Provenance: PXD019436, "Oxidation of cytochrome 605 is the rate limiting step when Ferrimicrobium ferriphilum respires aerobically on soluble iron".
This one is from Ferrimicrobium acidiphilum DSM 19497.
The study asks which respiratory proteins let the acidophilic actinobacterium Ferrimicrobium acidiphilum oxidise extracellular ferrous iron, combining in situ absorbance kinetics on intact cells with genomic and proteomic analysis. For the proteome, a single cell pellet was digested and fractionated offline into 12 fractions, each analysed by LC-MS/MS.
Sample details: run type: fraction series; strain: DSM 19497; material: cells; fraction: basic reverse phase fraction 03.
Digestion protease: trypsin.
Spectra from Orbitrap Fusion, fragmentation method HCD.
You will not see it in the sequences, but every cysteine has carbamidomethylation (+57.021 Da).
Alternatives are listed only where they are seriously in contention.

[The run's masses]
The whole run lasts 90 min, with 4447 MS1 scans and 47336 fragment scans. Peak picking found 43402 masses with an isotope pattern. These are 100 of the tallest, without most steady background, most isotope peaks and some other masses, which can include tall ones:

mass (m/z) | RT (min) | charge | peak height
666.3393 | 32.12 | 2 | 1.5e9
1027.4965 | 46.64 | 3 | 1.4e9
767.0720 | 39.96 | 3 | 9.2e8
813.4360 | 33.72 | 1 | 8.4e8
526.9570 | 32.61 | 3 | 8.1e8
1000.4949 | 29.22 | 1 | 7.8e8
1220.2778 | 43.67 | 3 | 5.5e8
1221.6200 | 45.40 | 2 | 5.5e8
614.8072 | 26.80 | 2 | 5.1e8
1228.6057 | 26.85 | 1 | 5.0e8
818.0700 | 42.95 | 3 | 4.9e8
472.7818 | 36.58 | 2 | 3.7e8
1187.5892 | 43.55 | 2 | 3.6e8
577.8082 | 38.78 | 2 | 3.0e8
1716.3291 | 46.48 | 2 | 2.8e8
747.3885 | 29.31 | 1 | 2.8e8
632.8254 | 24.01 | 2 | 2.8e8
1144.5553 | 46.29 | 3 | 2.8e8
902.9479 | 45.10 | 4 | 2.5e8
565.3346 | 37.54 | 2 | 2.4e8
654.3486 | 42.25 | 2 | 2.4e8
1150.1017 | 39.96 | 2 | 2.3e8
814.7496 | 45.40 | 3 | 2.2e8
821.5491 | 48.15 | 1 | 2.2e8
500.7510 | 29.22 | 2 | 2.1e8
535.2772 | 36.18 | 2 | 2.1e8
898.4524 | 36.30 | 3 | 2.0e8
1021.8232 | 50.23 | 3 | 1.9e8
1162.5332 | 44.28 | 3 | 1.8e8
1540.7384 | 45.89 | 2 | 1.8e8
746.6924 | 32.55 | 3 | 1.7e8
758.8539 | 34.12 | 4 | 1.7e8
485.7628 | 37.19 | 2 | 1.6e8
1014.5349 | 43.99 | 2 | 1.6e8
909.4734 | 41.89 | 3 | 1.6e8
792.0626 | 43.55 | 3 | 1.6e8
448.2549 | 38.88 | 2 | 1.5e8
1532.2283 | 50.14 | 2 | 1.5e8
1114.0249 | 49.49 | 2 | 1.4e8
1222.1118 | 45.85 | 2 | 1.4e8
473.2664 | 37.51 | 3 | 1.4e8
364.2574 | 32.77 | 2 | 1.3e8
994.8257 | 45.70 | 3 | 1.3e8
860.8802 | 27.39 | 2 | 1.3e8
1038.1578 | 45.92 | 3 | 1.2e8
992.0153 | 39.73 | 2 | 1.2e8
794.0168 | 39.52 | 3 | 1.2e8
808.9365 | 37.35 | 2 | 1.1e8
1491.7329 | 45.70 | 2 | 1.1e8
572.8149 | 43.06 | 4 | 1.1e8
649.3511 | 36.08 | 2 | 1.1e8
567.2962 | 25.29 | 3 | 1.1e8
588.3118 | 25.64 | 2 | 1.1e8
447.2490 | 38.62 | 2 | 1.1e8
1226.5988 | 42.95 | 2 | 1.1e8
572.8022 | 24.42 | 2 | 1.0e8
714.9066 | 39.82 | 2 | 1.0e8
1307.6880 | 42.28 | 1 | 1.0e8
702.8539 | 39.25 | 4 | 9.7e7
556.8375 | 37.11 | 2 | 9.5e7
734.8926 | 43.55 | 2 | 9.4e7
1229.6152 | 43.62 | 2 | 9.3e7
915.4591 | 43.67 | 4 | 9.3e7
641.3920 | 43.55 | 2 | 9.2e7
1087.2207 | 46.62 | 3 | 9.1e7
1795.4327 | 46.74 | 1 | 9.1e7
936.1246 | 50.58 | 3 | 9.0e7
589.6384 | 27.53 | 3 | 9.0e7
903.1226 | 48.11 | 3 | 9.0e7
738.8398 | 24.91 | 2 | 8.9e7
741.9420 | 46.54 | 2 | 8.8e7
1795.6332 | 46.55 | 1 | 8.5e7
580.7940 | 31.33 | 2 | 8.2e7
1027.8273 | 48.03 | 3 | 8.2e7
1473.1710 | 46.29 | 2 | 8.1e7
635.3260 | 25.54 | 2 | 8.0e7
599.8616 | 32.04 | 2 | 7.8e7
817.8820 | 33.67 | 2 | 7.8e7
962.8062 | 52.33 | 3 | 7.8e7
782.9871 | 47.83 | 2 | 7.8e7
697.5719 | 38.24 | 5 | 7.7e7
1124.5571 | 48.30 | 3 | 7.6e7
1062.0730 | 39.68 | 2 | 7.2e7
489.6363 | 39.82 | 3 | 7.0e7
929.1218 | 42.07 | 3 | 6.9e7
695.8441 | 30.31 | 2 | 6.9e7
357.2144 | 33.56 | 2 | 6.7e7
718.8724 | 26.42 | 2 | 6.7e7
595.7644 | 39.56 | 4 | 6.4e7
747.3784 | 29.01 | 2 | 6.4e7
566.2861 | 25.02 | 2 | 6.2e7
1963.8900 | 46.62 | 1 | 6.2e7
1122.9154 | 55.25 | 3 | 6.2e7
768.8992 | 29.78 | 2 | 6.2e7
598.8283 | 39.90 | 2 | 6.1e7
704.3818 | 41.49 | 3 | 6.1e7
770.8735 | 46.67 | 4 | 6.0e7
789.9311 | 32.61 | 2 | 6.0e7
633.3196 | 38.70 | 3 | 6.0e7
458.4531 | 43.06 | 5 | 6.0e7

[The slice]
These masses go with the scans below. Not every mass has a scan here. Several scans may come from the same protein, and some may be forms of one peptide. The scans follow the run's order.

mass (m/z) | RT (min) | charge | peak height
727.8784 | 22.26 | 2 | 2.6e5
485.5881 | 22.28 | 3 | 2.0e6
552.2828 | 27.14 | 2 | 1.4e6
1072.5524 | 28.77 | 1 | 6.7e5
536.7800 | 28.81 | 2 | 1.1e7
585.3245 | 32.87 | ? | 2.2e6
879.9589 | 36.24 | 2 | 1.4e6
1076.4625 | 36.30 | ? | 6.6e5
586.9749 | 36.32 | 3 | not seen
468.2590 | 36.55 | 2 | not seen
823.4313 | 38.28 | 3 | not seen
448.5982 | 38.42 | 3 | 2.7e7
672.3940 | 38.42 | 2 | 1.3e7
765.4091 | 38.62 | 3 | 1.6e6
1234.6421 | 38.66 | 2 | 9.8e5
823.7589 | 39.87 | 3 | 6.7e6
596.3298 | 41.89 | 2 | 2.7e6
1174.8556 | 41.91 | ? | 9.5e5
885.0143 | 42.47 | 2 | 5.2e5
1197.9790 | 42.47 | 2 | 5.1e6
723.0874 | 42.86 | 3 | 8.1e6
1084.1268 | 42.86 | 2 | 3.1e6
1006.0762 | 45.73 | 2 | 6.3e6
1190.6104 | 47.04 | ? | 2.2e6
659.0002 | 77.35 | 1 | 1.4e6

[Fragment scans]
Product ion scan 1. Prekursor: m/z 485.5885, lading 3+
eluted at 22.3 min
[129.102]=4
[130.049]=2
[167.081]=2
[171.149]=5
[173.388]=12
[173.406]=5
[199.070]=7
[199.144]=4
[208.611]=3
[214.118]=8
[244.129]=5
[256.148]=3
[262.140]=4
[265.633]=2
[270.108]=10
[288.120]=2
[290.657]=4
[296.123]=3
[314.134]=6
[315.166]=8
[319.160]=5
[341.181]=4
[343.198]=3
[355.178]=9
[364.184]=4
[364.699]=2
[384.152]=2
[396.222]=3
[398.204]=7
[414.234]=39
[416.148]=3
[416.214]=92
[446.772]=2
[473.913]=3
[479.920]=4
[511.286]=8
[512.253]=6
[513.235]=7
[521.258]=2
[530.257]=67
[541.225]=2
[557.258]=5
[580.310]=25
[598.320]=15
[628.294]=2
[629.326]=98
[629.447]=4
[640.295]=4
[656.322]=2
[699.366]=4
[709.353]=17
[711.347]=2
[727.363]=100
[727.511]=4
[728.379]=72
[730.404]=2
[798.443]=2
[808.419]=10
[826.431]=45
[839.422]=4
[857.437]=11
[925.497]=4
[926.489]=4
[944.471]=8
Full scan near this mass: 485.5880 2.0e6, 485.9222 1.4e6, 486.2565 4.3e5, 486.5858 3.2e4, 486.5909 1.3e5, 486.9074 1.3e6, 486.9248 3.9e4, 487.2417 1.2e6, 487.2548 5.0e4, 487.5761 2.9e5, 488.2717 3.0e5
Rank 1: KDVAPSEVVNPGDK [0.99]
Protein: 30S ribosomal protein S1 (rpsA, A0A0D8FSJ1)
Fragment assignments: {"y2": 262.14, "y3": 319.16, "y4": 416.21, "y4++": 208.61, "y5": 530.26, "y5++": 265.63, "y6": 629.33, "y6++": 315.17, "y7++": 364.70, "y8": 857.44, "y9": 944.47, "b2": 244.13, "b3": 343.20, "b4": 414.23, "b5": 511.29, "b5++": 256.15, "b6": 598.32, "b7": 727.36, "b7++": 364.18, "b8": 826.43, "b9": 925.50, "y1-H2O": 129.10, "y4-H2O": 398.20, "y5-NH3": 513.24, "y8-H2O": 839.42, "b4-H2O": 396.22, "b6-H2O": 580.31, "b6-H2O++": 290.66, "b7-H2O": 709.35, "b7-H2O++": 355.18, "b8-H2O": 808.42, "a7": 699.37, "int VV-CO": 171.15, "int VV": 199.14, "int VN": 214.12, "int PGD": 270.11, "int PSE-H2O": 296.12, "int PSE": 314.13, "int NPGD": 384.15}

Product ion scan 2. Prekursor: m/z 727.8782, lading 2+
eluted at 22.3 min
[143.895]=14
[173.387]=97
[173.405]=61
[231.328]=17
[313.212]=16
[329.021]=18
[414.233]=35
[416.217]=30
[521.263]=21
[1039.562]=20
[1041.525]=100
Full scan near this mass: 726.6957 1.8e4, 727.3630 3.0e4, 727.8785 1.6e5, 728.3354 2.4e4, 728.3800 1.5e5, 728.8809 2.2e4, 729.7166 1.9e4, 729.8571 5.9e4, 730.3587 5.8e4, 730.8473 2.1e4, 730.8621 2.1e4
Rank 1: KDVAPSEVVNPGDK [0.60] or other [0.40]
Protein: 30S ribosomal protein S1 (rpsA, A0A0D8FSJ1), if the peptide is right
Fragment assignments: {"y4": 416.22, "y10": 1041.53, "y10++": 521.26, "b4": 414.23, "b10": 1039.56}

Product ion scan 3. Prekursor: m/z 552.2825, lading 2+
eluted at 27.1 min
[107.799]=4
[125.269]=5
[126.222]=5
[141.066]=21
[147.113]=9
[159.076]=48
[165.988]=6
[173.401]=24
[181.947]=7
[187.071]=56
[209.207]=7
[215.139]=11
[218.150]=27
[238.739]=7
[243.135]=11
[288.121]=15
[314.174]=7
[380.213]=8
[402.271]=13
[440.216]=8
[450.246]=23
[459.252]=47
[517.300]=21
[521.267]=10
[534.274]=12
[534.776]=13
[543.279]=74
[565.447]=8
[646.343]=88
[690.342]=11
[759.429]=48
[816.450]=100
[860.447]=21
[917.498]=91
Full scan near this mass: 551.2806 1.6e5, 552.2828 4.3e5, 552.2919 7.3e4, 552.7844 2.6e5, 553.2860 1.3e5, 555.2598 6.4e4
Rank 1: GETGLEDAIAK [0.99]
Protein: 30S ribosomal protein S1 (rpsA, A0A0D8FSJ1)
Fragment assignments: {"y1": 147.11, "y2": 218.15, "y4": 402.27, "y5": 517.30, "y6": 646.34, "y7": 759.43, "y7++": 380.21, "y8": 816.45, "y9": 917.50, "y9++": 459.25, "b2": 187.07, "b3": 288.12, "y9-H2O++": 450.25, "b5-H2O": 440.22, "a2": 159.08, "precursor-H2O++": 543.28, "int LE-CO": 215.14, "int LE": 243.14}

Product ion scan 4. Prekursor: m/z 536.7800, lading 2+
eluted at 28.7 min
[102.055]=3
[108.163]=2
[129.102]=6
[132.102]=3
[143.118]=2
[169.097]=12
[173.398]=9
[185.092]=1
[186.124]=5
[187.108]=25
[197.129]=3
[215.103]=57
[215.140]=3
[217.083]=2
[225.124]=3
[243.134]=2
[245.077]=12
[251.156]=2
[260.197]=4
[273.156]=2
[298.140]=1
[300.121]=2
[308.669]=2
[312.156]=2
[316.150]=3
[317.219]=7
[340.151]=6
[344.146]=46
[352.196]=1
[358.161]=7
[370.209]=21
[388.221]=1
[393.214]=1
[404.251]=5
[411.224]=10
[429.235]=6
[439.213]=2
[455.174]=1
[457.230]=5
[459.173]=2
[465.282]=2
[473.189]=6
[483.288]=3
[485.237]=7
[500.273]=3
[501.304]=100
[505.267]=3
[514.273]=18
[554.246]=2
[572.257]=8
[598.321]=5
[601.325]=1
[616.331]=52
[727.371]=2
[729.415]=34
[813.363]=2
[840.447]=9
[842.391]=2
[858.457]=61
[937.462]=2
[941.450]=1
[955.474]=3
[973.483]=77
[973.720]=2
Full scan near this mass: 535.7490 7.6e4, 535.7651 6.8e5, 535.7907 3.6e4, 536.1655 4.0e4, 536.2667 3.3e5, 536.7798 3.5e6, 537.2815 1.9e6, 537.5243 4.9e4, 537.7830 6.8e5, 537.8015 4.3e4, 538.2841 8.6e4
Rank 1: VDEIDPSGKL [0.99]
Protein: Polyribonucleotide nucleotidyltransferase (pnp, A0A0D8FYI0)
Fragment assignments: {"y1": 132.10, "y2": 260.20, "y3": 317.22, "y4": 404.25, "y5": 501.30, "y5++": 251.16, "y6": 616.33, "y6++": 308.67, "y7": 729.42, "y8": 858.46, "y9": 973.48, "b2": 215.10, "b3": 344.15, "b4": 457.23, "b5": 572.26, "b8": 813.36, "b9": 941.45, "y5-H2O": 483.29, "y6-H2O": 598.32, "y8-H2O": 840.45, "y9-H2O": 955.47, "b5-H2O": 554.25, "a2": 187.11, "a3": 316.15, "a4": 429.24, "int PS": 185.09, "int GK": 186.12, "int EI-CO": 215.14, "int DE-CO": 217.08, "int EI-H2O": 225.12, "int EI": 243.13, "int DE": 245.08, "int SGK": 273.16, "int DPS": 300.12, "int DEI-H2O": 340.15, "int DEI": 358.16, "int PSGK": 370.21, "int DEID": 473.19, "E immonium": 102.06}

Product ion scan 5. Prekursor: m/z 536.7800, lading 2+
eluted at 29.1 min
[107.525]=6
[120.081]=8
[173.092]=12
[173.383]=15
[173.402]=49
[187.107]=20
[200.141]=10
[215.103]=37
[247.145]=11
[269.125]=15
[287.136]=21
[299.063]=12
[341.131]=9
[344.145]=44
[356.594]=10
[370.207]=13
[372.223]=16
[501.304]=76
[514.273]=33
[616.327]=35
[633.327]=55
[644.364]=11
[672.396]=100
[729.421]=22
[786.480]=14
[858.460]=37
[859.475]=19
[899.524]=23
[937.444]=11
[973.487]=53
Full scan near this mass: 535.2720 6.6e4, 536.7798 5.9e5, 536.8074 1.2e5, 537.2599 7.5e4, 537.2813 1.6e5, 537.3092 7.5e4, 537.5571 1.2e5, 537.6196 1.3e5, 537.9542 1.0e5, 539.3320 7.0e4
Same precursor as scan 4 and at about the same time. Recurring here: scan 4's b2, b3, y5, y6, y7, y8 and y9.
Rank 1: VDEIDPSGKL [0.99]
Protein: Polyribonucleotide nucleotidyltransferase (pnp, A0A0D8FYI0)
Fragment assignments: {"y5": 501.30, "y6": 616.33, "y7": 729.42, "y8": 858.46, "y9": 973.49, "b2": 215.10, "b3": 344.15, "a2": 187.11, "int PSGK": 370.21}

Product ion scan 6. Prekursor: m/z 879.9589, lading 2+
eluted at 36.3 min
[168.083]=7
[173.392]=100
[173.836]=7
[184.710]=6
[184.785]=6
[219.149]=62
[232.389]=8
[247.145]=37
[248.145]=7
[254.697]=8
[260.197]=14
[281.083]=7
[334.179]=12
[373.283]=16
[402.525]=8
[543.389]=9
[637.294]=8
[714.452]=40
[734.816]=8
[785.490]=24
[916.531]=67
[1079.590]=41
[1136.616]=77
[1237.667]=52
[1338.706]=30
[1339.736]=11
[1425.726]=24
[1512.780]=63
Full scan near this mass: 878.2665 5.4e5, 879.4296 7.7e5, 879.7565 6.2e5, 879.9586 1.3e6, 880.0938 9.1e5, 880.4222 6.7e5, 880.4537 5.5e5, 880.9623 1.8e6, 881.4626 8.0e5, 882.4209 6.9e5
Rank 1: FVSSTTGYMAGNGIILK [0.99]
Protein: Ycf48-like protein (hcf1363, A0A0D8FRF0)
Fragment assignments: {"y2": 260.20, "y3": 373.28, "y5": 543.39, "y7": 714.45, "y8": 785.49, "y9": 916.53, "y10": 1079.59, "y11": 1136.62, "y12": 1237.67, "y13": 1338.71, "y15": 1512.78, "b2": 247.15, "b3": 334.18, "a2": 219.15}

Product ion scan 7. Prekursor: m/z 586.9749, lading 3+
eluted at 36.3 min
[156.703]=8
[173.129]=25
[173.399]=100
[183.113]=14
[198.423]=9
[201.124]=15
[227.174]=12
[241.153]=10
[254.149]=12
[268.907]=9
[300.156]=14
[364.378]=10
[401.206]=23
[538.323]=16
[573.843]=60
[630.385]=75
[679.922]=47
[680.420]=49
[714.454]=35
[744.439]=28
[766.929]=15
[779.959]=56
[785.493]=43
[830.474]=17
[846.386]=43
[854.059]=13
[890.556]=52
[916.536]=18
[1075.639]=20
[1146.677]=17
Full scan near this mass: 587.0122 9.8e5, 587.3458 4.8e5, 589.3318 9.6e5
The same neutral mass as scan 6, in a different charge state and at about the same time. Shared peaks include scan 6's y7, y8 and y9.
Rank 1: FVSSTTGYMAGNGIILK [0.60] or other [0.40]
Protein: Ycf48-like protein (hcf1363, A0A0D8FRF0), if the peptide is right
Fragment assignments: {"y7": 714.45, "y8": 785.49, "y9": 916.54}
Probably co-isolated: VTAEVIANAPHLIVVGR (3+, m/z 587.01): b2 201.12, b4 401.21, y8 890.56, y10 1075.64, y11 1146.68

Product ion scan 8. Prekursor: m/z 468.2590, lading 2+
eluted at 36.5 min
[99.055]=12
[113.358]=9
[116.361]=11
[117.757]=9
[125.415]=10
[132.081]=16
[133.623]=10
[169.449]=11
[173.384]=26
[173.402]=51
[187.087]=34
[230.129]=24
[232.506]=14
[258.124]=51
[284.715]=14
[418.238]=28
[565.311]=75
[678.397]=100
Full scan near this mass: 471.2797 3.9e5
Rank 1: AWIFATAR [0.90]
Protein: RNA polymerase sigma factor SigX (sigX, A0A0D8FTH7)
Fragment assignments: {"y4": 418.24, "y5": 565.31, "y6": 678.40, "b2": 258.12, "a2": 230.13}

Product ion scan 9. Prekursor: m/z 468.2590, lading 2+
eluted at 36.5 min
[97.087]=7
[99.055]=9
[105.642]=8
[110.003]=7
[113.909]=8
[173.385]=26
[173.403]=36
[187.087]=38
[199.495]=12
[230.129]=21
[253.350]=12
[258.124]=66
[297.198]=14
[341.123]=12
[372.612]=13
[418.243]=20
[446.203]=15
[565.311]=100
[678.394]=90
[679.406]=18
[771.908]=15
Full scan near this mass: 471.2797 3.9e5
The same precursor as scan 8 and at about the same time. The peaks in common include scan 8's b2, y4, y5 and y6.
Rank 1: AWIFATAR [0.90]
Protein: RNA polymerase sigma factor SigX (sigX, A0A0D8FTH7)
Fragment assignments: {"y4": 418.24, "y5": 565.31, "y6": 678.39, "b2": 258.12, "a2": 230.13}

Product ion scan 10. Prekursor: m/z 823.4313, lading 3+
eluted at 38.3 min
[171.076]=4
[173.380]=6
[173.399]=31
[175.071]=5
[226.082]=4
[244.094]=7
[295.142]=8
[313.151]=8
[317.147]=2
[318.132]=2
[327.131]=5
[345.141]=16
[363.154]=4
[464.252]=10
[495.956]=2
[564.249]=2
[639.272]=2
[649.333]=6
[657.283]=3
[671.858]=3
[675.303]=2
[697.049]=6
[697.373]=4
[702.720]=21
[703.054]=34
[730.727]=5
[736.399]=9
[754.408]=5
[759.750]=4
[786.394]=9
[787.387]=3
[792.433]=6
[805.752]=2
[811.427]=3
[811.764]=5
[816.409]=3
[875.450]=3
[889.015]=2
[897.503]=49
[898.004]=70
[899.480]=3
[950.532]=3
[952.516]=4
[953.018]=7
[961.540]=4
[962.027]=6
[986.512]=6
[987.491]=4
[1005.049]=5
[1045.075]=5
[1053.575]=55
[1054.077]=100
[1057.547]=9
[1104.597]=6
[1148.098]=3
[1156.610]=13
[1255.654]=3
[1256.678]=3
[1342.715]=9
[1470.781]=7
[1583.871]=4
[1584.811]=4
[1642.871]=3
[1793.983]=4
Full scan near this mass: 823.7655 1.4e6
Rank 1: SSSTPSQPIIQSVVASIHGQPYGK [0.99]
Protein: Ycf48-like protein (hcf1363, A0A0D8FRF0)
Fragment assignments: {"y4": 464.25, "y6": 649.33, "y7": 786.39, "y8": 899.48, "y9": 986.51, "y10": 1057.55, "y11": 1156.61, "y13": 1342.72, "y13++": 671.86, "y14": 1470.78, "y15": 1583.87, "y15++": 792.43, "y17": 1793.98, "y17++": 897.50, "y18++": 961.54, "y19++": 1005.05, "y20++": 1053.58, "y21+++": 736.40, "b2": 175.07, "b4": 363.15, "b7": 675.30, "y18-H2O++": 952.52, "y18-NH3++": 953.02, "y20-NH3++": 1045.08, "b3-H2O": 244.09, "b4-H2O": 345.14, "b7-H2O": 657.28, "int PSQ-H2O": 295.14, "int PSQ": 313.15, "y17++ isotope": 898.00, "y20++ isotope": 1054.08}

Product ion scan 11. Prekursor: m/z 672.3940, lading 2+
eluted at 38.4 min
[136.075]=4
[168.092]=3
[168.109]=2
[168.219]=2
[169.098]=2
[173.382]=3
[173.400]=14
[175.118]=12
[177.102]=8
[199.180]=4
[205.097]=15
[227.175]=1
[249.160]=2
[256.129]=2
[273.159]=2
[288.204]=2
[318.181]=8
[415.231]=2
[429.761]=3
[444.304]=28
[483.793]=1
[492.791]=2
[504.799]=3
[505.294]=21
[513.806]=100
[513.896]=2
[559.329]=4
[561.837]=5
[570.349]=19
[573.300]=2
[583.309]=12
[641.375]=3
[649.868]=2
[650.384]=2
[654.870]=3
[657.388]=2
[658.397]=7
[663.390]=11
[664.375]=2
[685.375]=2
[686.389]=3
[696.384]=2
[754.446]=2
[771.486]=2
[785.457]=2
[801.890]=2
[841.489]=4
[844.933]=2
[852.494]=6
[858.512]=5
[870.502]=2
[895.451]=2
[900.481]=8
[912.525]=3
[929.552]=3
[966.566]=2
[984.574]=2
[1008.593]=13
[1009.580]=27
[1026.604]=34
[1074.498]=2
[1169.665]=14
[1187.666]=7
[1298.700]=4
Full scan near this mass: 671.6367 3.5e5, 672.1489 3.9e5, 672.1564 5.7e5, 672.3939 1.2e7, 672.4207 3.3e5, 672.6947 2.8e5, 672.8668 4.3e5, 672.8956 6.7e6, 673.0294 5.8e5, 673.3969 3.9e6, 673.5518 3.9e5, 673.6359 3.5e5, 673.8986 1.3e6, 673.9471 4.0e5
Rank 1: GFLPASLVDLRR [0.99]
Protein: 30S ribosomal protein S1 (rpsA, A0A0D8FSJ1)
Fragment assignments: {"y1": 175.12, "y3": 444.30, "y4": 559.33, "y5": 658.40, "y6": 771.49, "y7": 858.51, "y7++": 429.76, "y8": 929.55, "y9": 1026.60, "y9++": 513.81, "y10++": 570.35, "b2": 205.10, "b3": 318.18, "b4": 415.23, "b6": 573.30, "b7": 686.39, "b8": 785.46, "b9": 900.48, "b11": 1169.67, "y5-NH3": 641.38, "y7-NH3": 841.49, "y8-NH3": 912.53, "y9-H2O": 1008.59, "y9-NH3": 1009.58, "y9-H2O++": 504.80, "y9-NH3++": 505.29, "y10-NH3++": 561.84, "a2": 177.10, "precursor-H2O++": 663.39, "int PA": 169.10, "int PAS": 256.13, "int PASLVD": 583.31}

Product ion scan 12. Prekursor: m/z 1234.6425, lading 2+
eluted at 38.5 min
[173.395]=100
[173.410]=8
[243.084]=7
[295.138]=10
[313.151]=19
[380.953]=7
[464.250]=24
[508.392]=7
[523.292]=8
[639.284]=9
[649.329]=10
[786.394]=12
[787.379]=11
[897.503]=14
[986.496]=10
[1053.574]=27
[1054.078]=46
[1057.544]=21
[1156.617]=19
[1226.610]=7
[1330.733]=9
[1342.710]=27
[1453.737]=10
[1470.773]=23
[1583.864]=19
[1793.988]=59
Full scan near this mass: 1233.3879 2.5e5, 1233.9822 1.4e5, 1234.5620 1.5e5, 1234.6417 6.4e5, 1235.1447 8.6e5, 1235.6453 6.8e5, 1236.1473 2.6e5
Same neutral mass as scan 10, in a different charge state and at about the same time. The peaks in common include scan 10's y10, y11, y13, y14, y15, y17, y17++ and y20++.
Rank 1: SSSTPSQPIIQSVVASIHGQPYGK [0.90]
Protein: Ycf48-like protein (hcf1363, A0A0D8FRF0)
Fragment assignments: {"y4": 464.25, "y6": 649.33, "y7": 786.39, "y9": 986.50, "y10": 1057.54, "y11": 1156.62, "y13": 1342.71, "y14": 1470.77, "y15": 1583.86, "y17": 1793.99, "y17++": 897.50, "y20++": 1053.57, "y14-NH3": 1453.74, "int PSQ-H2O": 295.14, "int PSQ": 313.15, "int PSQPI": 523.29, "y20++ isotope": 1054.08}

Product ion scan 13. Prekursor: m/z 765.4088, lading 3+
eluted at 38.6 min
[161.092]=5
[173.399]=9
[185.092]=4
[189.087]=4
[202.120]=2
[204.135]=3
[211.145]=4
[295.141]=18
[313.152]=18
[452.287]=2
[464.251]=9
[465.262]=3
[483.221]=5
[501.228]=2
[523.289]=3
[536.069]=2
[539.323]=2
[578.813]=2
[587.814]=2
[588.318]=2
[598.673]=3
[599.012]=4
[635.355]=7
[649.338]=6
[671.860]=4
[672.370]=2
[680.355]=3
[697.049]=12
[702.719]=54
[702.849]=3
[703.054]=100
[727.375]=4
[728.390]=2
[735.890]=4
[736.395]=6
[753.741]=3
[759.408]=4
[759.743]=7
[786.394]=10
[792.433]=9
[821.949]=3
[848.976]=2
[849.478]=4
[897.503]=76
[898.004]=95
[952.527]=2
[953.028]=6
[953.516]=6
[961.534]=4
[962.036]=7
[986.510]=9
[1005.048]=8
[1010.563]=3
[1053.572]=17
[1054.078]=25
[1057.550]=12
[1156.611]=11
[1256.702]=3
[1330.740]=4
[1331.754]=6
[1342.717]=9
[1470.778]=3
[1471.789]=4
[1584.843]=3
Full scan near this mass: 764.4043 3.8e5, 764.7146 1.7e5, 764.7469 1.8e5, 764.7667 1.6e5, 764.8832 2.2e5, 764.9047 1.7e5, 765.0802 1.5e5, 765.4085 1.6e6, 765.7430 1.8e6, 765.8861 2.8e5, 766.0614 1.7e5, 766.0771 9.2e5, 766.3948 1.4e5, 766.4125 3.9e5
Relative to scan 12, this peptide measures about 174.07 Da lighter. Shared peaks include that scan's y7, y9, y10, y11, y13, y14, y17++ and y20++.
Rank 1: STPSQPIIQSVVASIHGQPYGK [0.99]
Protein: Ycf48-like protein (hcf1363, A0A0D8FRF0)
Fragment assignments: {"y2": 204.14, "y4": 464.25, "y6": 649.34, "y7": 786.39, "y9": 986.51, "y10": 1057.55, "y11": 1156.61, "y11++": 578.81, "y13": 1342.72, "y13++": 671.86, "y14": 1470.78, "y14++": 735.89, "y15++": 792.43, "y16++": 848.98, "y17++": 897.50, "y18++": 961.53, "y19++": 1005.05, "y20++": 1053.57, "y20+++": 702.72, "b2": 189.09, "b5": 501.23, "y14-NH3++": 727.38, "y18-NH3++": 953.03, "b5-H2O": 483.22, "a2": 161.09, "precursor-H2O+++": 759.41, "precursor-NH3+++": 759.74, "int PSQ-H2O": 295.14, "int PSQ": 313.15, "int QPII": 452.29, "int PSQPI": 523.29, "int PIIQS": 539.32, "y20+++ isotope": 703.05, "y14++ isotope": 736.40, "y16++ isotope": 849.48, "y17++ isotope": 898.00, "y18++ isotope": 962.04, "y20++ isotope": 1054.08, "y14 isotope": 1471.79}

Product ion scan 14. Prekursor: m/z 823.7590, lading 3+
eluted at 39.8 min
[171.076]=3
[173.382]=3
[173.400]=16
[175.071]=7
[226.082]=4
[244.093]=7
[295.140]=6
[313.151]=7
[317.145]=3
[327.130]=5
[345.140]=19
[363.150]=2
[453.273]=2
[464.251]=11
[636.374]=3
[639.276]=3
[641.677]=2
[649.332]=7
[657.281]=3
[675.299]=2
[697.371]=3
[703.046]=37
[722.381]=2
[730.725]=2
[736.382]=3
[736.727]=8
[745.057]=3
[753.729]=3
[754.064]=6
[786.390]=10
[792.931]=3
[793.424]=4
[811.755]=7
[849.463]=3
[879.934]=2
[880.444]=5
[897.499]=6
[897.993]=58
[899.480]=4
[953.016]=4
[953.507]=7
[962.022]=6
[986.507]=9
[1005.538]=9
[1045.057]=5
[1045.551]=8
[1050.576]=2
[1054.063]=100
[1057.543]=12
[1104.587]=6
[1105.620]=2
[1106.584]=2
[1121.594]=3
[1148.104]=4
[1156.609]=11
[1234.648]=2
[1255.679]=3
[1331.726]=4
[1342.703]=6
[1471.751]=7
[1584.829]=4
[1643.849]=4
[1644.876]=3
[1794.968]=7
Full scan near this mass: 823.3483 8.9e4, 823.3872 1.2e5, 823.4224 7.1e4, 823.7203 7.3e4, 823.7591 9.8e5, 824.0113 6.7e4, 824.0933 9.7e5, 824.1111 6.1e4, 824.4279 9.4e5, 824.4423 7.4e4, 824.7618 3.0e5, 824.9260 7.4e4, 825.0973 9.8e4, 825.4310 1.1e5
Compared with scan 10, the neutral mass is about 0.98 Da heavier. The peaks in common include that scan's y4, y6, y7, y8, y9, y10, y11 and y13. Shifted by that mass, divided by the ion's charge: scan 10's y14 to 1471.75, y15 to 1584.83, y15++ to 792.93, y17 to 1794.97, y17++ to 897.99.
Rank 1: SSSTPSQPIIQ(deam)SVVASIHGQPYGK [0.99]
Protein: Ycf48-like protein (hcf1363, A0A0D8FRF0)
Fragment assignments: {"y4": 464.25, "y6": 649.33, "y7": 786.39, "y8": 899.48, "y9": 986.51, "y10": 1057.54, "y11": 1156.61, "y12": 1255.68, "y13": 1342.70, "y14": 1471.75, "y14++": 736.38, "y15": 1584.83, "y15++": 792.93, "y16++": 849.46, "y17": 1794.97, "y17++": 897.99, "y18++": 962.02, "y19++": 1005.54, "y20++": 1054.06, "y21++": 1104.59, "y21+++": 736.73, "y22++": 1148.10, "b2": 175.07, "b4": 363.15, "b7": 675.30, "y18-H2O++": 953.02, "y18-NH3++": 953.51, "y20-H2O++": 1045.06, "y20-NH3++": 1045.55, "b3-H2O": 244.09, "b4-H2O": 345.14, "b7-H2O": 657.28, "int PSQ-H2O": 295.14, "int PSQ": 313.15, "int PIIQ(deam)": 453.27, "int PSQPII": 636.37}

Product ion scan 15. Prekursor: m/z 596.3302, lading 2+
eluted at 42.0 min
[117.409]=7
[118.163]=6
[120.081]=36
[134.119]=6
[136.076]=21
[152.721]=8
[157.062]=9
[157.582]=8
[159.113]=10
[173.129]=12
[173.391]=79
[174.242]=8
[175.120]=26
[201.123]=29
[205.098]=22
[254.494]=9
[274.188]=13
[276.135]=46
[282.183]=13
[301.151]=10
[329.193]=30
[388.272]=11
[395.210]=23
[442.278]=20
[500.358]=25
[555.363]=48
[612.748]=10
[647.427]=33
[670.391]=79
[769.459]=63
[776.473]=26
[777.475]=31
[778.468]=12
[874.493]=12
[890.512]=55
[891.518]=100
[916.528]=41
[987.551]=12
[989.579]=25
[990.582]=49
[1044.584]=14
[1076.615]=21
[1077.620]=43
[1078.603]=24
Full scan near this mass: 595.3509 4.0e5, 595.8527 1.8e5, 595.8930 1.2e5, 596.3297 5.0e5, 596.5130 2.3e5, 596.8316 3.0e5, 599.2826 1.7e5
Rank 1: FGAFVN(deam)ILPGR [0.99]
Protein: Polyribonucleotide nucleotidyltransferase (pnp, A0A0D8FYI0)
Fragment assignments: {"y1": 175.12, "y3": 329.19, "y4": 442.28, "y5": 555.36, "y6": 670.39, "y7": 769.46, "y8": 916.53, "y10": 1044.58, "b2": 205.10, "b3": 276.14, "F immonium": 120.08}

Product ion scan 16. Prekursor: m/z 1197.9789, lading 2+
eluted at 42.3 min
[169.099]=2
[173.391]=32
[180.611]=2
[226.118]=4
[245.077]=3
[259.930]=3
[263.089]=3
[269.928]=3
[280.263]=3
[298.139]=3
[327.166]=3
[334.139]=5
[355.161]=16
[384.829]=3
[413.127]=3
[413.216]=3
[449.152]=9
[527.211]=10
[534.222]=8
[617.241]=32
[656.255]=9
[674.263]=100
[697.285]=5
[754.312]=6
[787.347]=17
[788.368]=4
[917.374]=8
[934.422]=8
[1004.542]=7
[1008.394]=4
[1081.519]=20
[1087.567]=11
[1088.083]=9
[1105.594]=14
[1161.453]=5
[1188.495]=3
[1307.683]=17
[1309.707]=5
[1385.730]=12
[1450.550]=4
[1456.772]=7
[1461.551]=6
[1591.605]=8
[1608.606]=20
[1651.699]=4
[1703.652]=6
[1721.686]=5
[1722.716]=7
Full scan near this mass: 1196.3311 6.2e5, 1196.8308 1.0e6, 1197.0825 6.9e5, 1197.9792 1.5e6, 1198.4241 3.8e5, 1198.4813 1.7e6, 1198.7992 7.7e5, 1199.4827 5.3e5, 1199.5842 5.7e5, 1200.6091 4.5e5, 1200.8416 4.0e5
Rank 1: DAFAEYGYDEEGNFIGPAEGDE [0.99]
Protein: 30S ribosomal protein S1 (rpsA, A0A0D8FSJ1)
Fragment assignments: {"y2": 263.09, "y4": 449.15, "y6": 617.24, "y7": 674.26, "y8": 787.35, "y9": 934.42, "b3": 334.14, "b5": 534.22, "b6": 697.29, "b7": 754.31, "b8": 917.37, "b10": 1161.45, "b13": 1461.55, "b14": 1608.61, "b15": 1721.69, "y2-H2O": 245.08, "y7-H2O": 656.26, "b14-NH3": 1591.61, "int PA": 169.10, "int GPA": 226.12, "int PAE": 298.14, "int GPAE": 355.16}

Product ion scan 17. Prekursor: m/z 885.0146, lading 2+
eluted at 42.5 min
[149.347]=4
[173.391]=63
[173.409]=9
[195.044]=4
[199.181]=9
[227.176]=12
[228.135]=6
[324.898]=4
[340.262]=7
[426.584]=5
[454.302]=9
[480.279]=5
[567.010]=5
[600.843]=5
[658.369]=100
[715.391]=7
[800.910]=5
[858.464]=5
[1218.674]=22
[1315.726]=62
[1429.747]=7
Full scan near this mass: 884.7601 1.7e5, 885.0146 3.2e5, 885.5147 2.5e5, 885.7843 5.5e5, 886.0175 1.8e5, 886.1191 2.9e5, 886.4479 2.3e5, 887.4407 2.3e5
Rank 1: LILNPPEATLGAVYLGK [0.90]
Protein: Polyribonucleotide nucleotidyltransferase (pnp, A0A0D8FYI0)
Fragment assignments: {"y4": 480.28, "y12": 1218.67, "y13": 1315.73, "y13++": 658.37, "y14": 1429.75, "y14++": 715.39, "b2": 227.18, "b3": 340.26, "b4": 454.30, "y12-H2O++": 600.84, "a2": 199.18, "int LN": 228.14}

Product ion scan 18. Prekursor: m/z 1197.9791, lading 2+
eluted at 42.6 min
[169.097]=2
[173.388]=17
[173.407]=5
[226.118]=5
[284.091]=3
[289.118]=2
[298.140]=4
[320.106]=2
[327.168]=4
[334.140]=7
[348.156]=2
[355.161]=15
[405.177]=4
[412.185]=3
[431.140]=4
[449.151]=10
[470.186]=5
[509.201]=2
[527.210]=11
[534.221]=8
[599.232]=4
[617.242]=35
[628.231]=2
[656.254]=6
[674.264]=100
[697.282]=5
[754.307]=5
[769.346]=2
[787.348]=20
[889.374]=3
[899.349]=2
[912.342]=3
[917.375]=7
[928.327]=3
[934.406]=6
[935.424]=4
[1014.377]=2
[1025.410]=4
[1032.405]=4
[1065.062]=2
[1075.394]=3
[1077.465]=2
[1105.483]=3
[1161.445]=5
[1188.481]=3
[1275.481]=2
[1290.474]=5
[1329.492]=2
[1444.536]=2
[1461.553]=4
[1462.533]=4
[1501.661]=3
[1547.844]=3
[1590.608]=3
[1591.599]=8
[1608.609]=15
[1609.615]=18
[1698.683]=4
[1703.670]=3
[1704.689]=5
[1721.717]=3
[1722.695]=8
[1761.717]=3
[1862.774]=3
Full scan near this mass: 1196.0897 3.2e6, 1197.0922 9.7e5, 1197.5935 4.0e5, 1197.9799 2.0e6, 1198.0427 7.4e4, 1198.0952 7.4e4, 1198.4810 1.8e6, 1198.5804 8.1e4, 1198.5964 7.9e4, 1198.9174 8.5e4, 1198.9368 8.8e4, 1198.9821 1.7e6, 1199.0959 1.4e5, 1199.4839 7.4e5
Same precursor as scan 16 and at about the same time. The peaks in common include scan 16's b13, b14, b15, y4, y6, y7, y8 and y9.
Rank 1: DAFAEYGYDEEGNFIGPAEGDE [0.99]
Protein: 30S ribosomal protein S1 (rpsA, A0A0D8FSJ1)
Fragment assignments: {"y3": 320.11, "y4": 449.15, "y6": 617.24, "y7": 674.26, "y8": 787.35, "y9": 934.41, "y11": 1105.48, "y16": 1698.68, "b3": 334.14, "b4": 405.18, "b5": 534.22, "b6": 697.28, "b7": 754.31, "b8": 917.38, "b9": 1032.41, "b10": 1161.45, "b11": 1290.47, "b13": 1461.55, "b14": 1608.61, "b15": 1721.72, "y4-H2O": 431.14, "y6-H2O": 599.23, "y7-H2O": 656.25, "y8-H2O": 769.35, "b8-H2O": 899.35, "b9-H2O": 1014.38, "b12-H2O": 1329.49, "b13-NH3": 1444.54, "b14-H2O": 1590.61, "b14-NH3": 1591.60, "b15-H2O": 1703.67, "b15-NH3": 1704.69, "b16-NH3": 1761.72, "a8": 889.37, "int PA": 169.10, "int GPA": 226.12, "int PAE": 298.14, "int FAE": 348.16, "int GPAE": 355.16, "int PAEGD": 470.19, "b14 isotope": 1609.62}

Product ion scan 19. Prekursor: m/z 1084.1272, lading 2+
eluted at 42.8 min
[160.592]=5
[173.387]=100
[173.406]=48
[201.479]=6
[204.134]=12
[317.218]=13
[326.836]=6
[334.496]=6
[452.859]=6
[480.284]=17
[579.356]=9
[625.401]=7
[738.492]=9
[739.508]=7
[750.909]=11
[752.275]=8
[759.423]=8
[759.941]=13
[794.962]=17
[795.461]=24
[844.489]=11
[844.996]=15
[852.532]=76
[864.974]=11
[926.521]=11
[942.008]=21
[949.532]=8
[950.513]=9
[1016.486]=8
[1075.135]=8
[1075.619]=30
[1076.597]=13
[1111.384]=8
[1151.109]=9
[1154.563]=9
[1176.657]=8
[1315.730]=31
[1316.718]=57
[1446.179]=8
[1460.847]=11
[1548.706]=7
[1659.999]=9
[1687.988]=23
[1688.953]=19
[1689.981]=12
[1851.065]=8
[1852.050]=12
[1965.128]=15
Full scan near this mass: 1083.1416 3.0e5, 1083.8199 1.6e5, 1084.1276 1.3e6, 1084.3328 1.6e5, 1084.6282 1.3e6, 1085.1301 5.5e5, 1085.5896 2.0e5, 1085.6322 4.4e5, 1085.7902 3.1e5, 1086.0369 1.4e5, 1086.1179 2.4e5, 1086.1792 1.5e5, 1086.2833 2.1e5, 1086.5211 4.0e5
Against scan 17, this peptide measures about 398.23 Da heavier. The peaks in common include that scan's y4 and y13. Shifted by that mass: that scan's b2 to 625.40 (b5 here), b3 to 738.49 (b6 here), b4 to 852.53 (b7 here).
Rank 1: RIELILNPPEATLGAVYLGK [0.99]
Protein: Polyribonucleotide nucleotidyltransferase (pnp, A0A0D8FYI0)
Fragment assignments: {"y2": 204.13, "y3": 317.22, "y4": 480.28, "y5": 579.36, "y13": 1315.73, "y18++": 949.53, "b5": 625.40, "b6": 738.49, "b7": 852.53, "b13": 1460.85, "b14++": 759.42, "b15++": 794.96, "b16": 1687.99, "b16++": 844.49, "b17": 1851.07, "precursor-H2O++": 1075.14, "precursor-NH3++": 1075.62, "b15++ isotope": 795.46, "b16++ isotope": 845.00}

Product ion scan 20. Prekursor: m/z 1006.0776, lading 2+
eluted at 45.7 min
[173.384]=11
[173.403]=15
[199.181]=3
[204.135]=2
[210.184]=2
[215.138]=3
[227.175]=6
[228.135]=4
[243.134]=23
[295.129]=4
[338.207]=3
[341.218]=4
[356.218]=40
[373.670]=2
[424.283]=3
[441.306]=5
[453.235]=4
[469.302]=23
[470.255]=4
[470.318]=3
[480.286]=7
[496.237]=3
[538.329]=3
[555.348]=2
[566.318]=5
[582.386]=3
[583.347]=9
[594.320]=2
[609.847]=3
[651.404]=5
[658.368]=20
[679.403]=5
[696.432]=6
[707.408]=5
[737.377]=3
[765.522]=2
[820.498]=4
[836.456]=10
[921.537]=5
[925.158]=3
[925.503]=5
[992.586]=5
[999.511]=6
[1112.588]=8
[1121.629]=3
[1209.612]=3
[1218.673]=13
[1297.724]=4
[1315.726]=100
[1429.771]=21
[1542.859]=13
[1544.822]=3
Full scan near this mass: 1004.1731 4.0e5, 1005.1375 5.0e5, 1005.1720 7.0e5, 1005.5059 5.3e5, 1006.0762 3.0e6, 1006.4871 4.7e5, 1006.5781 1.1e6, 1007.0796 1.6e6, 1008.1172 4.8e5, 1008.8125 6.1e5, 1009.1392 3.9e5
Relative to scan 19, the neutral mass is about 156.10 Da lighter. Shared peaks include scan 19's y2, y4 and y13. Shifted by that mass: that scan's b5 to 469.30 (b4 here), b6 to 582.39 (b5 here), b7 to 696.43 (b6 here).
Rank 1: IELILNPPEATLGAVYLGK [0.99]
Protein: Polyribonucleotide nucleotidyltransferase (pnp, A0A0D8FYI0)
Fragment assignments: {"y2": 204.14, "y4": 480.29, "y7": 707.41, "y8": 820.50, "y9": 921.54, "y10": 992.59, "y11": 1121.63, "y12": 1218.67, "y12++": 609.85, "y13": 1315.73, "y13++": 658.37, "y14": 1429.77, "y15": 1542.86, "b2": 243.13, "b3": 356.22, "b4": 469.30, "b5": 582.39, "b6": 696.43, "y13-H2O": 1297.72, "b3-H2O": 338.21, "b6-NH3": 679.40, "a2": 215.14, "a4": 441.31, "int LI-CO": 199.18, "int LI": 227.18, "int LN": 228.14, "int ILN": 341.22}

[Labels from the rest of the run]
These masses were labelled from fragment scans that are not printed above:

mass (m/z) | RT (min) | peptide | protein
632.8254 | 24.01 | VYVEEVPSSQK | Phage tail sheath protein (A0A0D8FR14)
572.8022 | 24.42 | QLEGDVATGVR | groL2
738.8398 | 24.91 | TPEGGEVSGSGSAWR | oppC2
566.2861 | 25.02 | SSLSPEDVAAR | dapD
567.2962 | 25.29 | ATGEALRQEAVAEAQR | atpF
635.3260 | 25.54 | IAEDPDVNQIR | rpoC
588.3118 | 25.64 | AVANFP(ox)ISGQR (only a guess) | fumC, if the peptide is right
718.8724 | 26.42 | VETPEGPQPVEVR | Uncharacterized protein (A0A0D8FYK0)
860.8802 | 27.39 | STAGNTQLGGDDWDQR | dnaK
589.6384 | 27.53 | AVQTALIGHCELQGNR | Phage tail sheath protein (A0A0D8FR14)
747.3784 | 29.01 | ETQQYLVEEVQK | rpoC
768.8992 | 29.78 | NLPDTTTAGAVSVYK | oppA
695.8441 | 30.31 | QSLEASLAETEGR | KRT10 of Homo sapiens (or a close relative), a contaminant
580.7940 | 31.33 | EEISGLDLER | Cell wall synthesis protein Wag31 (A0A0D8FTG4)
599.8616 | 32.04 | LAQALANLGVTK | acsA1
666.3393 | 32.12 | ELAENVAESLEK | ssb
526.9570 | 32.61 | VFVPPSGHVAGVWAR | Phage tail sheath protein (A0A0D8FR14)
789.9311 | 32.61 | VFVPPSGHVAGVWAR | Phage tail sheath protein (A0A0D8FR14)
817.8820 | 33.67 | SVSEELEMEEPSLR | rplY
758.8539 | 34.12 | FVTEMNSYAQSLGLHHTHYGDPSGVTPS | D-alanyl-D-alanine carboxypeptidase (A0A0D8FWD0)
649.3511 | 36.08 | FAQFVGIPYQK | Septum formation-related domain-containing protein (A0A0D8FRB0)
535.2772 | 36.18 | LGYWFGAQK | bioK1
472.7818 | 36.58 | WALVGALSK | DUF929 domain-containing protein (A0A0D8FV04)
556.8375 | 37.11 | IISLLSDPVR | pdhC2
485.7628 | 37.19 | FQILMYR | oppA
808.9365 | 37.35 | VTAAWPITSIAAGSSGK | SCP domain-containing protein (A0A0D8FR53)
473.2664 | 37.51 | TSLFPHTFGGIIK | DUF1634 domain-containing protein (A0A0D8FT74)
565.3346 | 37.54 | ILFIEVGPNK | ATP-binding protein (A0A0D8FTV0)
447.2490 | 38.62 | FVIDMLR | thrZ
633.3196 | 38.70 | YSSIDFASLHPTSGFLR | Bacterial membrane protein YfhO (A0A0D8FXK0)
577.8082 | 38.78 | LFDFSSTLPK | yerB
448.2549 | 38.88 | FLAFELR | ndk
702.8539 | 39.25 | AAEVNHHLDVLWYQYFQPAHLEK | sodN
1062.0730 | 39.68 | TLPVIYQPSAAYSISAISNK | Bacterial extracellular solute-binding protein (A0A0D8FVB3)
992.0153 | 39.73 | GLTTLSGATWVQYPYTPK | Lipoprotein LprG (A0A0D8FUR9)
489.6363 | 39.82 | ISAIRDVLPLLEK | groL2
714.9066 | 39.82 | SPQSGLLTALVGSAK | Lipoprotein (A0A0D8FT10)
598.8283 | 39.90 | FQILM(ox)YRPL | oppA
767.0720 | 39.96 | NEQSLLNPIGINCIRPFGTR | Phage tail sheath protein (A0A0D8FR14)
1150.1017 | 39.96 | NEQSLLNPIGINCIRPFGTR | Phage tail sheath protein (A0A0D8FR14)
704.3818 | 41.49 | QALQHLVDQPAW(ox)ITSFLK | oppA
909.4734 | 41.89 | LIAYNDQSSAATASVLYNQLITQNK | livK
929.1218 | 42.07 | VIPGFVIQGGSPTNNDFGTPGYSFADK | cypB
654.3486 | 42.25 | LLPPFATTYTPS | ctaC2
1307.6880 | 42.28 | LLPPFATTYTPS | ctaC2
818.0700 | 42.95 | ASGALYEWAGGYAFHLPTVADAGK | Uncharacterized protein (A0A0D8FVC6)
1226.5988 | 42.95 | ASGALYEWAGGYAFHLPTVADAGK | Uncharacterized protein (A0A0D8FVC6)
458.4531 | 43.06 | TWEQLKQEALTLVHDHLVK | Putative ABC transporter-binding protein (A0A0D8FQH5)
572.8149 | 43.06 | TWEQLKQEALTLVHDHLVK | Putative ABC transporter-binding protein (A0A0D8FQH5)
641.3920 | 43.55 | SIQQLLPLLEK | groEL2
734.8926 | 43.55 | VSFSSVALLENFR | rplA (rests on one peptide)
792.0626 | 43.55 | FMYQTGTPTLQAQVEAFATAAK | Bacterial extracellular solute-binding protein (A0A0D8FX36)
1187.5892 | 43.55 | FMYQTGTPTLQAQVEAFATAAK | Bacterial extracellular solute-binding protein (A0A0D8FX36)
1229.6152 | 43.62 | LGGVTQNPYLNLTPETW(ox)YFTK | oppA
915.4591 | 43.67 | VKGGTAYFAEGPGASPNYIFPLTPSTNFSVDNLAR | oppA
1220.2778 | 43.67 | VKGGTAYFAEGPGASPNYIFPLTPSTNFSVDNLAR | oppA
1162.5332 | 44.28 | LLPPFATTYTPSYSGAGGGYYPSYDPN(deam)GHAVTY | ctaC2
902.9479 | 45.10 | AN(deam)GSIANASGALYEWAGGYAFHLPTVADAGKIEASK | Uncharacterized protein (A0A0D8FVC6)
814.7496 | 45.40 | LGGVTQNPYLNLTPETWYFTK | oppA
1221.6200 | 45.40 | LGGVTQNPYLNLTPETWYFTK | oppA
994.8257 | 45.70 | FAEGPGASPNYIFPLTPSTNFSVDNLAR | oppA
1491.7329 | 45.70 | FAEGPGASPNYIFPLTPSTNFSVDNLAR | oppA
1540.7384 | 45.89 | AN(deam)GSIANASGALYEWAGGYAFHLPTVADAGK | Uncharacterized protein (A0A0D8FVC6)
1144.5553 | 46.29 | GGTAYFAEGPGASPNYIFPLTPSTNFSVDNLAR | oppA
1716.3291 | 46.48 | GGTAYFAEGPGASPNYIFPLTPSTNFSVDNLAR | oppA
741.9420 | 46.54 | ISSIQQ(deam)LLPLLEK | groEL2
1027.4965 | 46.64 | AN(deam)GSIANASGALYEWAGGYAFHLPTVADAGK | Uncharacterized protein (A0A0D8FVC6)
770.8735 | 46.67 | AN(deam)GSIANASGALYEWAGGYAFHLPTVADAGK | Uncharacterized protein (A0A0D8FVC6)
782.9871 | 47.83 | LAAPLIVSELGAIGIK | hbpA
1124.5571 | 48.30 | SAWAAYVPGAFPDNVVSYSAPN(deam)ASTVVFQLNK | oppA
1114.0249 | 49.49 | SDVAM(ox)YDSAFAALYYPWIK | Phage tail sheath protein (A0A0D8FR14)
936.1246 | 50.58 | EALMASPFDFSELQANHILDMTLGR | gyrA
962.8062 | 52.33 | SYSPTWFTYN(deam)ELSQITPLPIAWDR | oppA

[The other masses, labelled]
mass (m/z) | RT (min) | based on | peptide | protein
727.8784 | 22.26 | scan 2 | KDVAPSEVVNPGDK (uncertain) | rpsA, if the peptide is right
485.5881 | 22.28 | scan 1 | KDVAPSEVVNPGDK | rpsA
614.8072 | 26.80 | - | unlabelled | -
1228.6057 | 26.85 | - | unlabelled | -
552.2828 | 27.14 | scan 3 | GETGLEDAIAK | rpsA
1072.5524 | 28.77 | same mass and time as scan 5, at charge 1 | VDEIDPSGKL | pnp
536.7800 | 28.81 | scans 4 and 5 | VDEIDPSGKL | pnp
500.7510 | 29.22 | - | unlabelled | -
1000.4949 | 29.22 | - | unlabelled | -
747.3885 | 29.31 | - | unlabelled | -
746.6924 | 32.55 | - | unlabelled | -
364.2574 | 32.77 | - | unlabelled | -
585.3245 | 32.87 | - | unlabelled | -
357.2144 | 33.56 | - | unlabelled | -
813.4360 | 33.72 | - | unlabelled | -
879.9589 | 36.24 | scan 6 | FVSSTTGYMAGNGIILK | Ycf48-like protein (A0A0D8FRF0)
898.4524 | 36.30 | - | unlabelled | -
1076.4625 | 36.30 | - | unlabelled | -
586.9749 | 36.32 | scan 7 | FVSSTTGYMAGNGIILK (uncertain) | Ycf48-like protein (A0A0D8FRF0), if the peptide is right
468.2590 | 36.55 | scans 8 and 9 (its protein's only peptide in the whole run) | AWIFATAR | sigX (rests on one peptide)
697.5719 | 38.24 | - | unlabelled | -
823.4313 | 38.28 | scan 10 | SSSTPSQPIIQSVVASIHGQPYGK | Ycf48-like protein (A0A0D8FRF0)
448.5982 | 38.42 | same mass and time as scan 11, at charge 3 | GFLPASLVDLRR | rpsA
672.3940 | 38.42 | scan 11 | GFLPASLVDLRR | rpsA
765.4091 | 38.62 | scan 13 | STPSQPIIQSVVASIHGQPYGK | Ycf48-like protein (A0A0D8FRF0)
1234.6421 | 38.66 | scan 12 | SSSTPSQPIIQSVVASIHGQPYGK | Ycf48-like protein (A0A0D8FRF0)
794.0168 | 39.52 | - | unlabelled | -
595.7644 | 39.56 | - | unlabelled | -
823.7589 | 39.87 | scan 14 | SSSTPSQPIIQ(deam)SVVASIHGQPYGK | Ycf48-like protein (A0A0D8FRF0)
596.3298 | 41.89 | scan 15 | FGAFVN(deam)ILPGR | pnp
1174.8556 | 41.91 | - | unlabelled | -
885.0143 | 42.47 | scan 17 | LILNPPEATLGAVYLGK | pnp
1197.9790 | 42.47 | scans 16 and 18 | DAFAEYGYDEEGNFIGPAEGDE | rpsA
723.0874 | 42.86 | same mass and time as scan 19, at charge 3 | RIELILNPPEATLGAVYLGK | pnp
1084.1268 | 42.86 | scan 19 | RIELILNPPEATLGAVYLGK | pnp
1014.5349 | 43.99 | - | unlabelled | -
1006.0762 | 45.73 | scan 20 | IELILNPPEATLGAVYLGK | pnp
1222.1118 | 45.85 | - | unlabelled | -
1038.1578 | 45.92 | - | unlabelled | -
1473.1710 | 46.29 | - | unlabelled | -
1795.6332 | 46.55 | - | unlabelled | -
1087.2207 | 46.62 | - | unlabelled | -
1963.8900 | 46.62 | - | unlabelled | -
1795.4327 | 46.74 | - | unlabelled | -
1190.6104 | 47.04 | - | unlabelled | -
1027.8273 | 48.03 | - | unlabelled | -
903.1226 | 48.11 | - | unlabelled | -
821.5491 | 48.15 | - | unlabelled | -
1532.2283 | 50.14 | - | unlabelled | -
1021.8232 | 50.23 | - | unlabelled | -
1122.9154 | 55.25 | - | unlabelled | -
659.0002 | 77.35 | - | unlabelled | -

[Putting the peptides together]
- Scans 1, 3, 11, 16 and 18: 4 peptides of 30S ribosomal protein S1 (rpsA, A0A0D8FSJ1). These scans cover residues 25-35, 79-92, 153-164 and 384-405 of its 414 residues. Scan 2 may belong here too.
- Scans 4, 5, 15, 17, 19 and 20: 5 peptides of Polyribonucleotide nucleotidyltransferase (pnp, A0A0D8FYI0). These scans cover residues 635-654, 661-671 and 703-712 of its 768 residues.
- Scans 6, 10, 12, 13 and 14: 3 peptides of Ycf48-like protein (hcf1363, A0A0D8FRF0). These scans cover residues 49-72 and 79-95 of its 659 residues. Scan 7 may belong here too.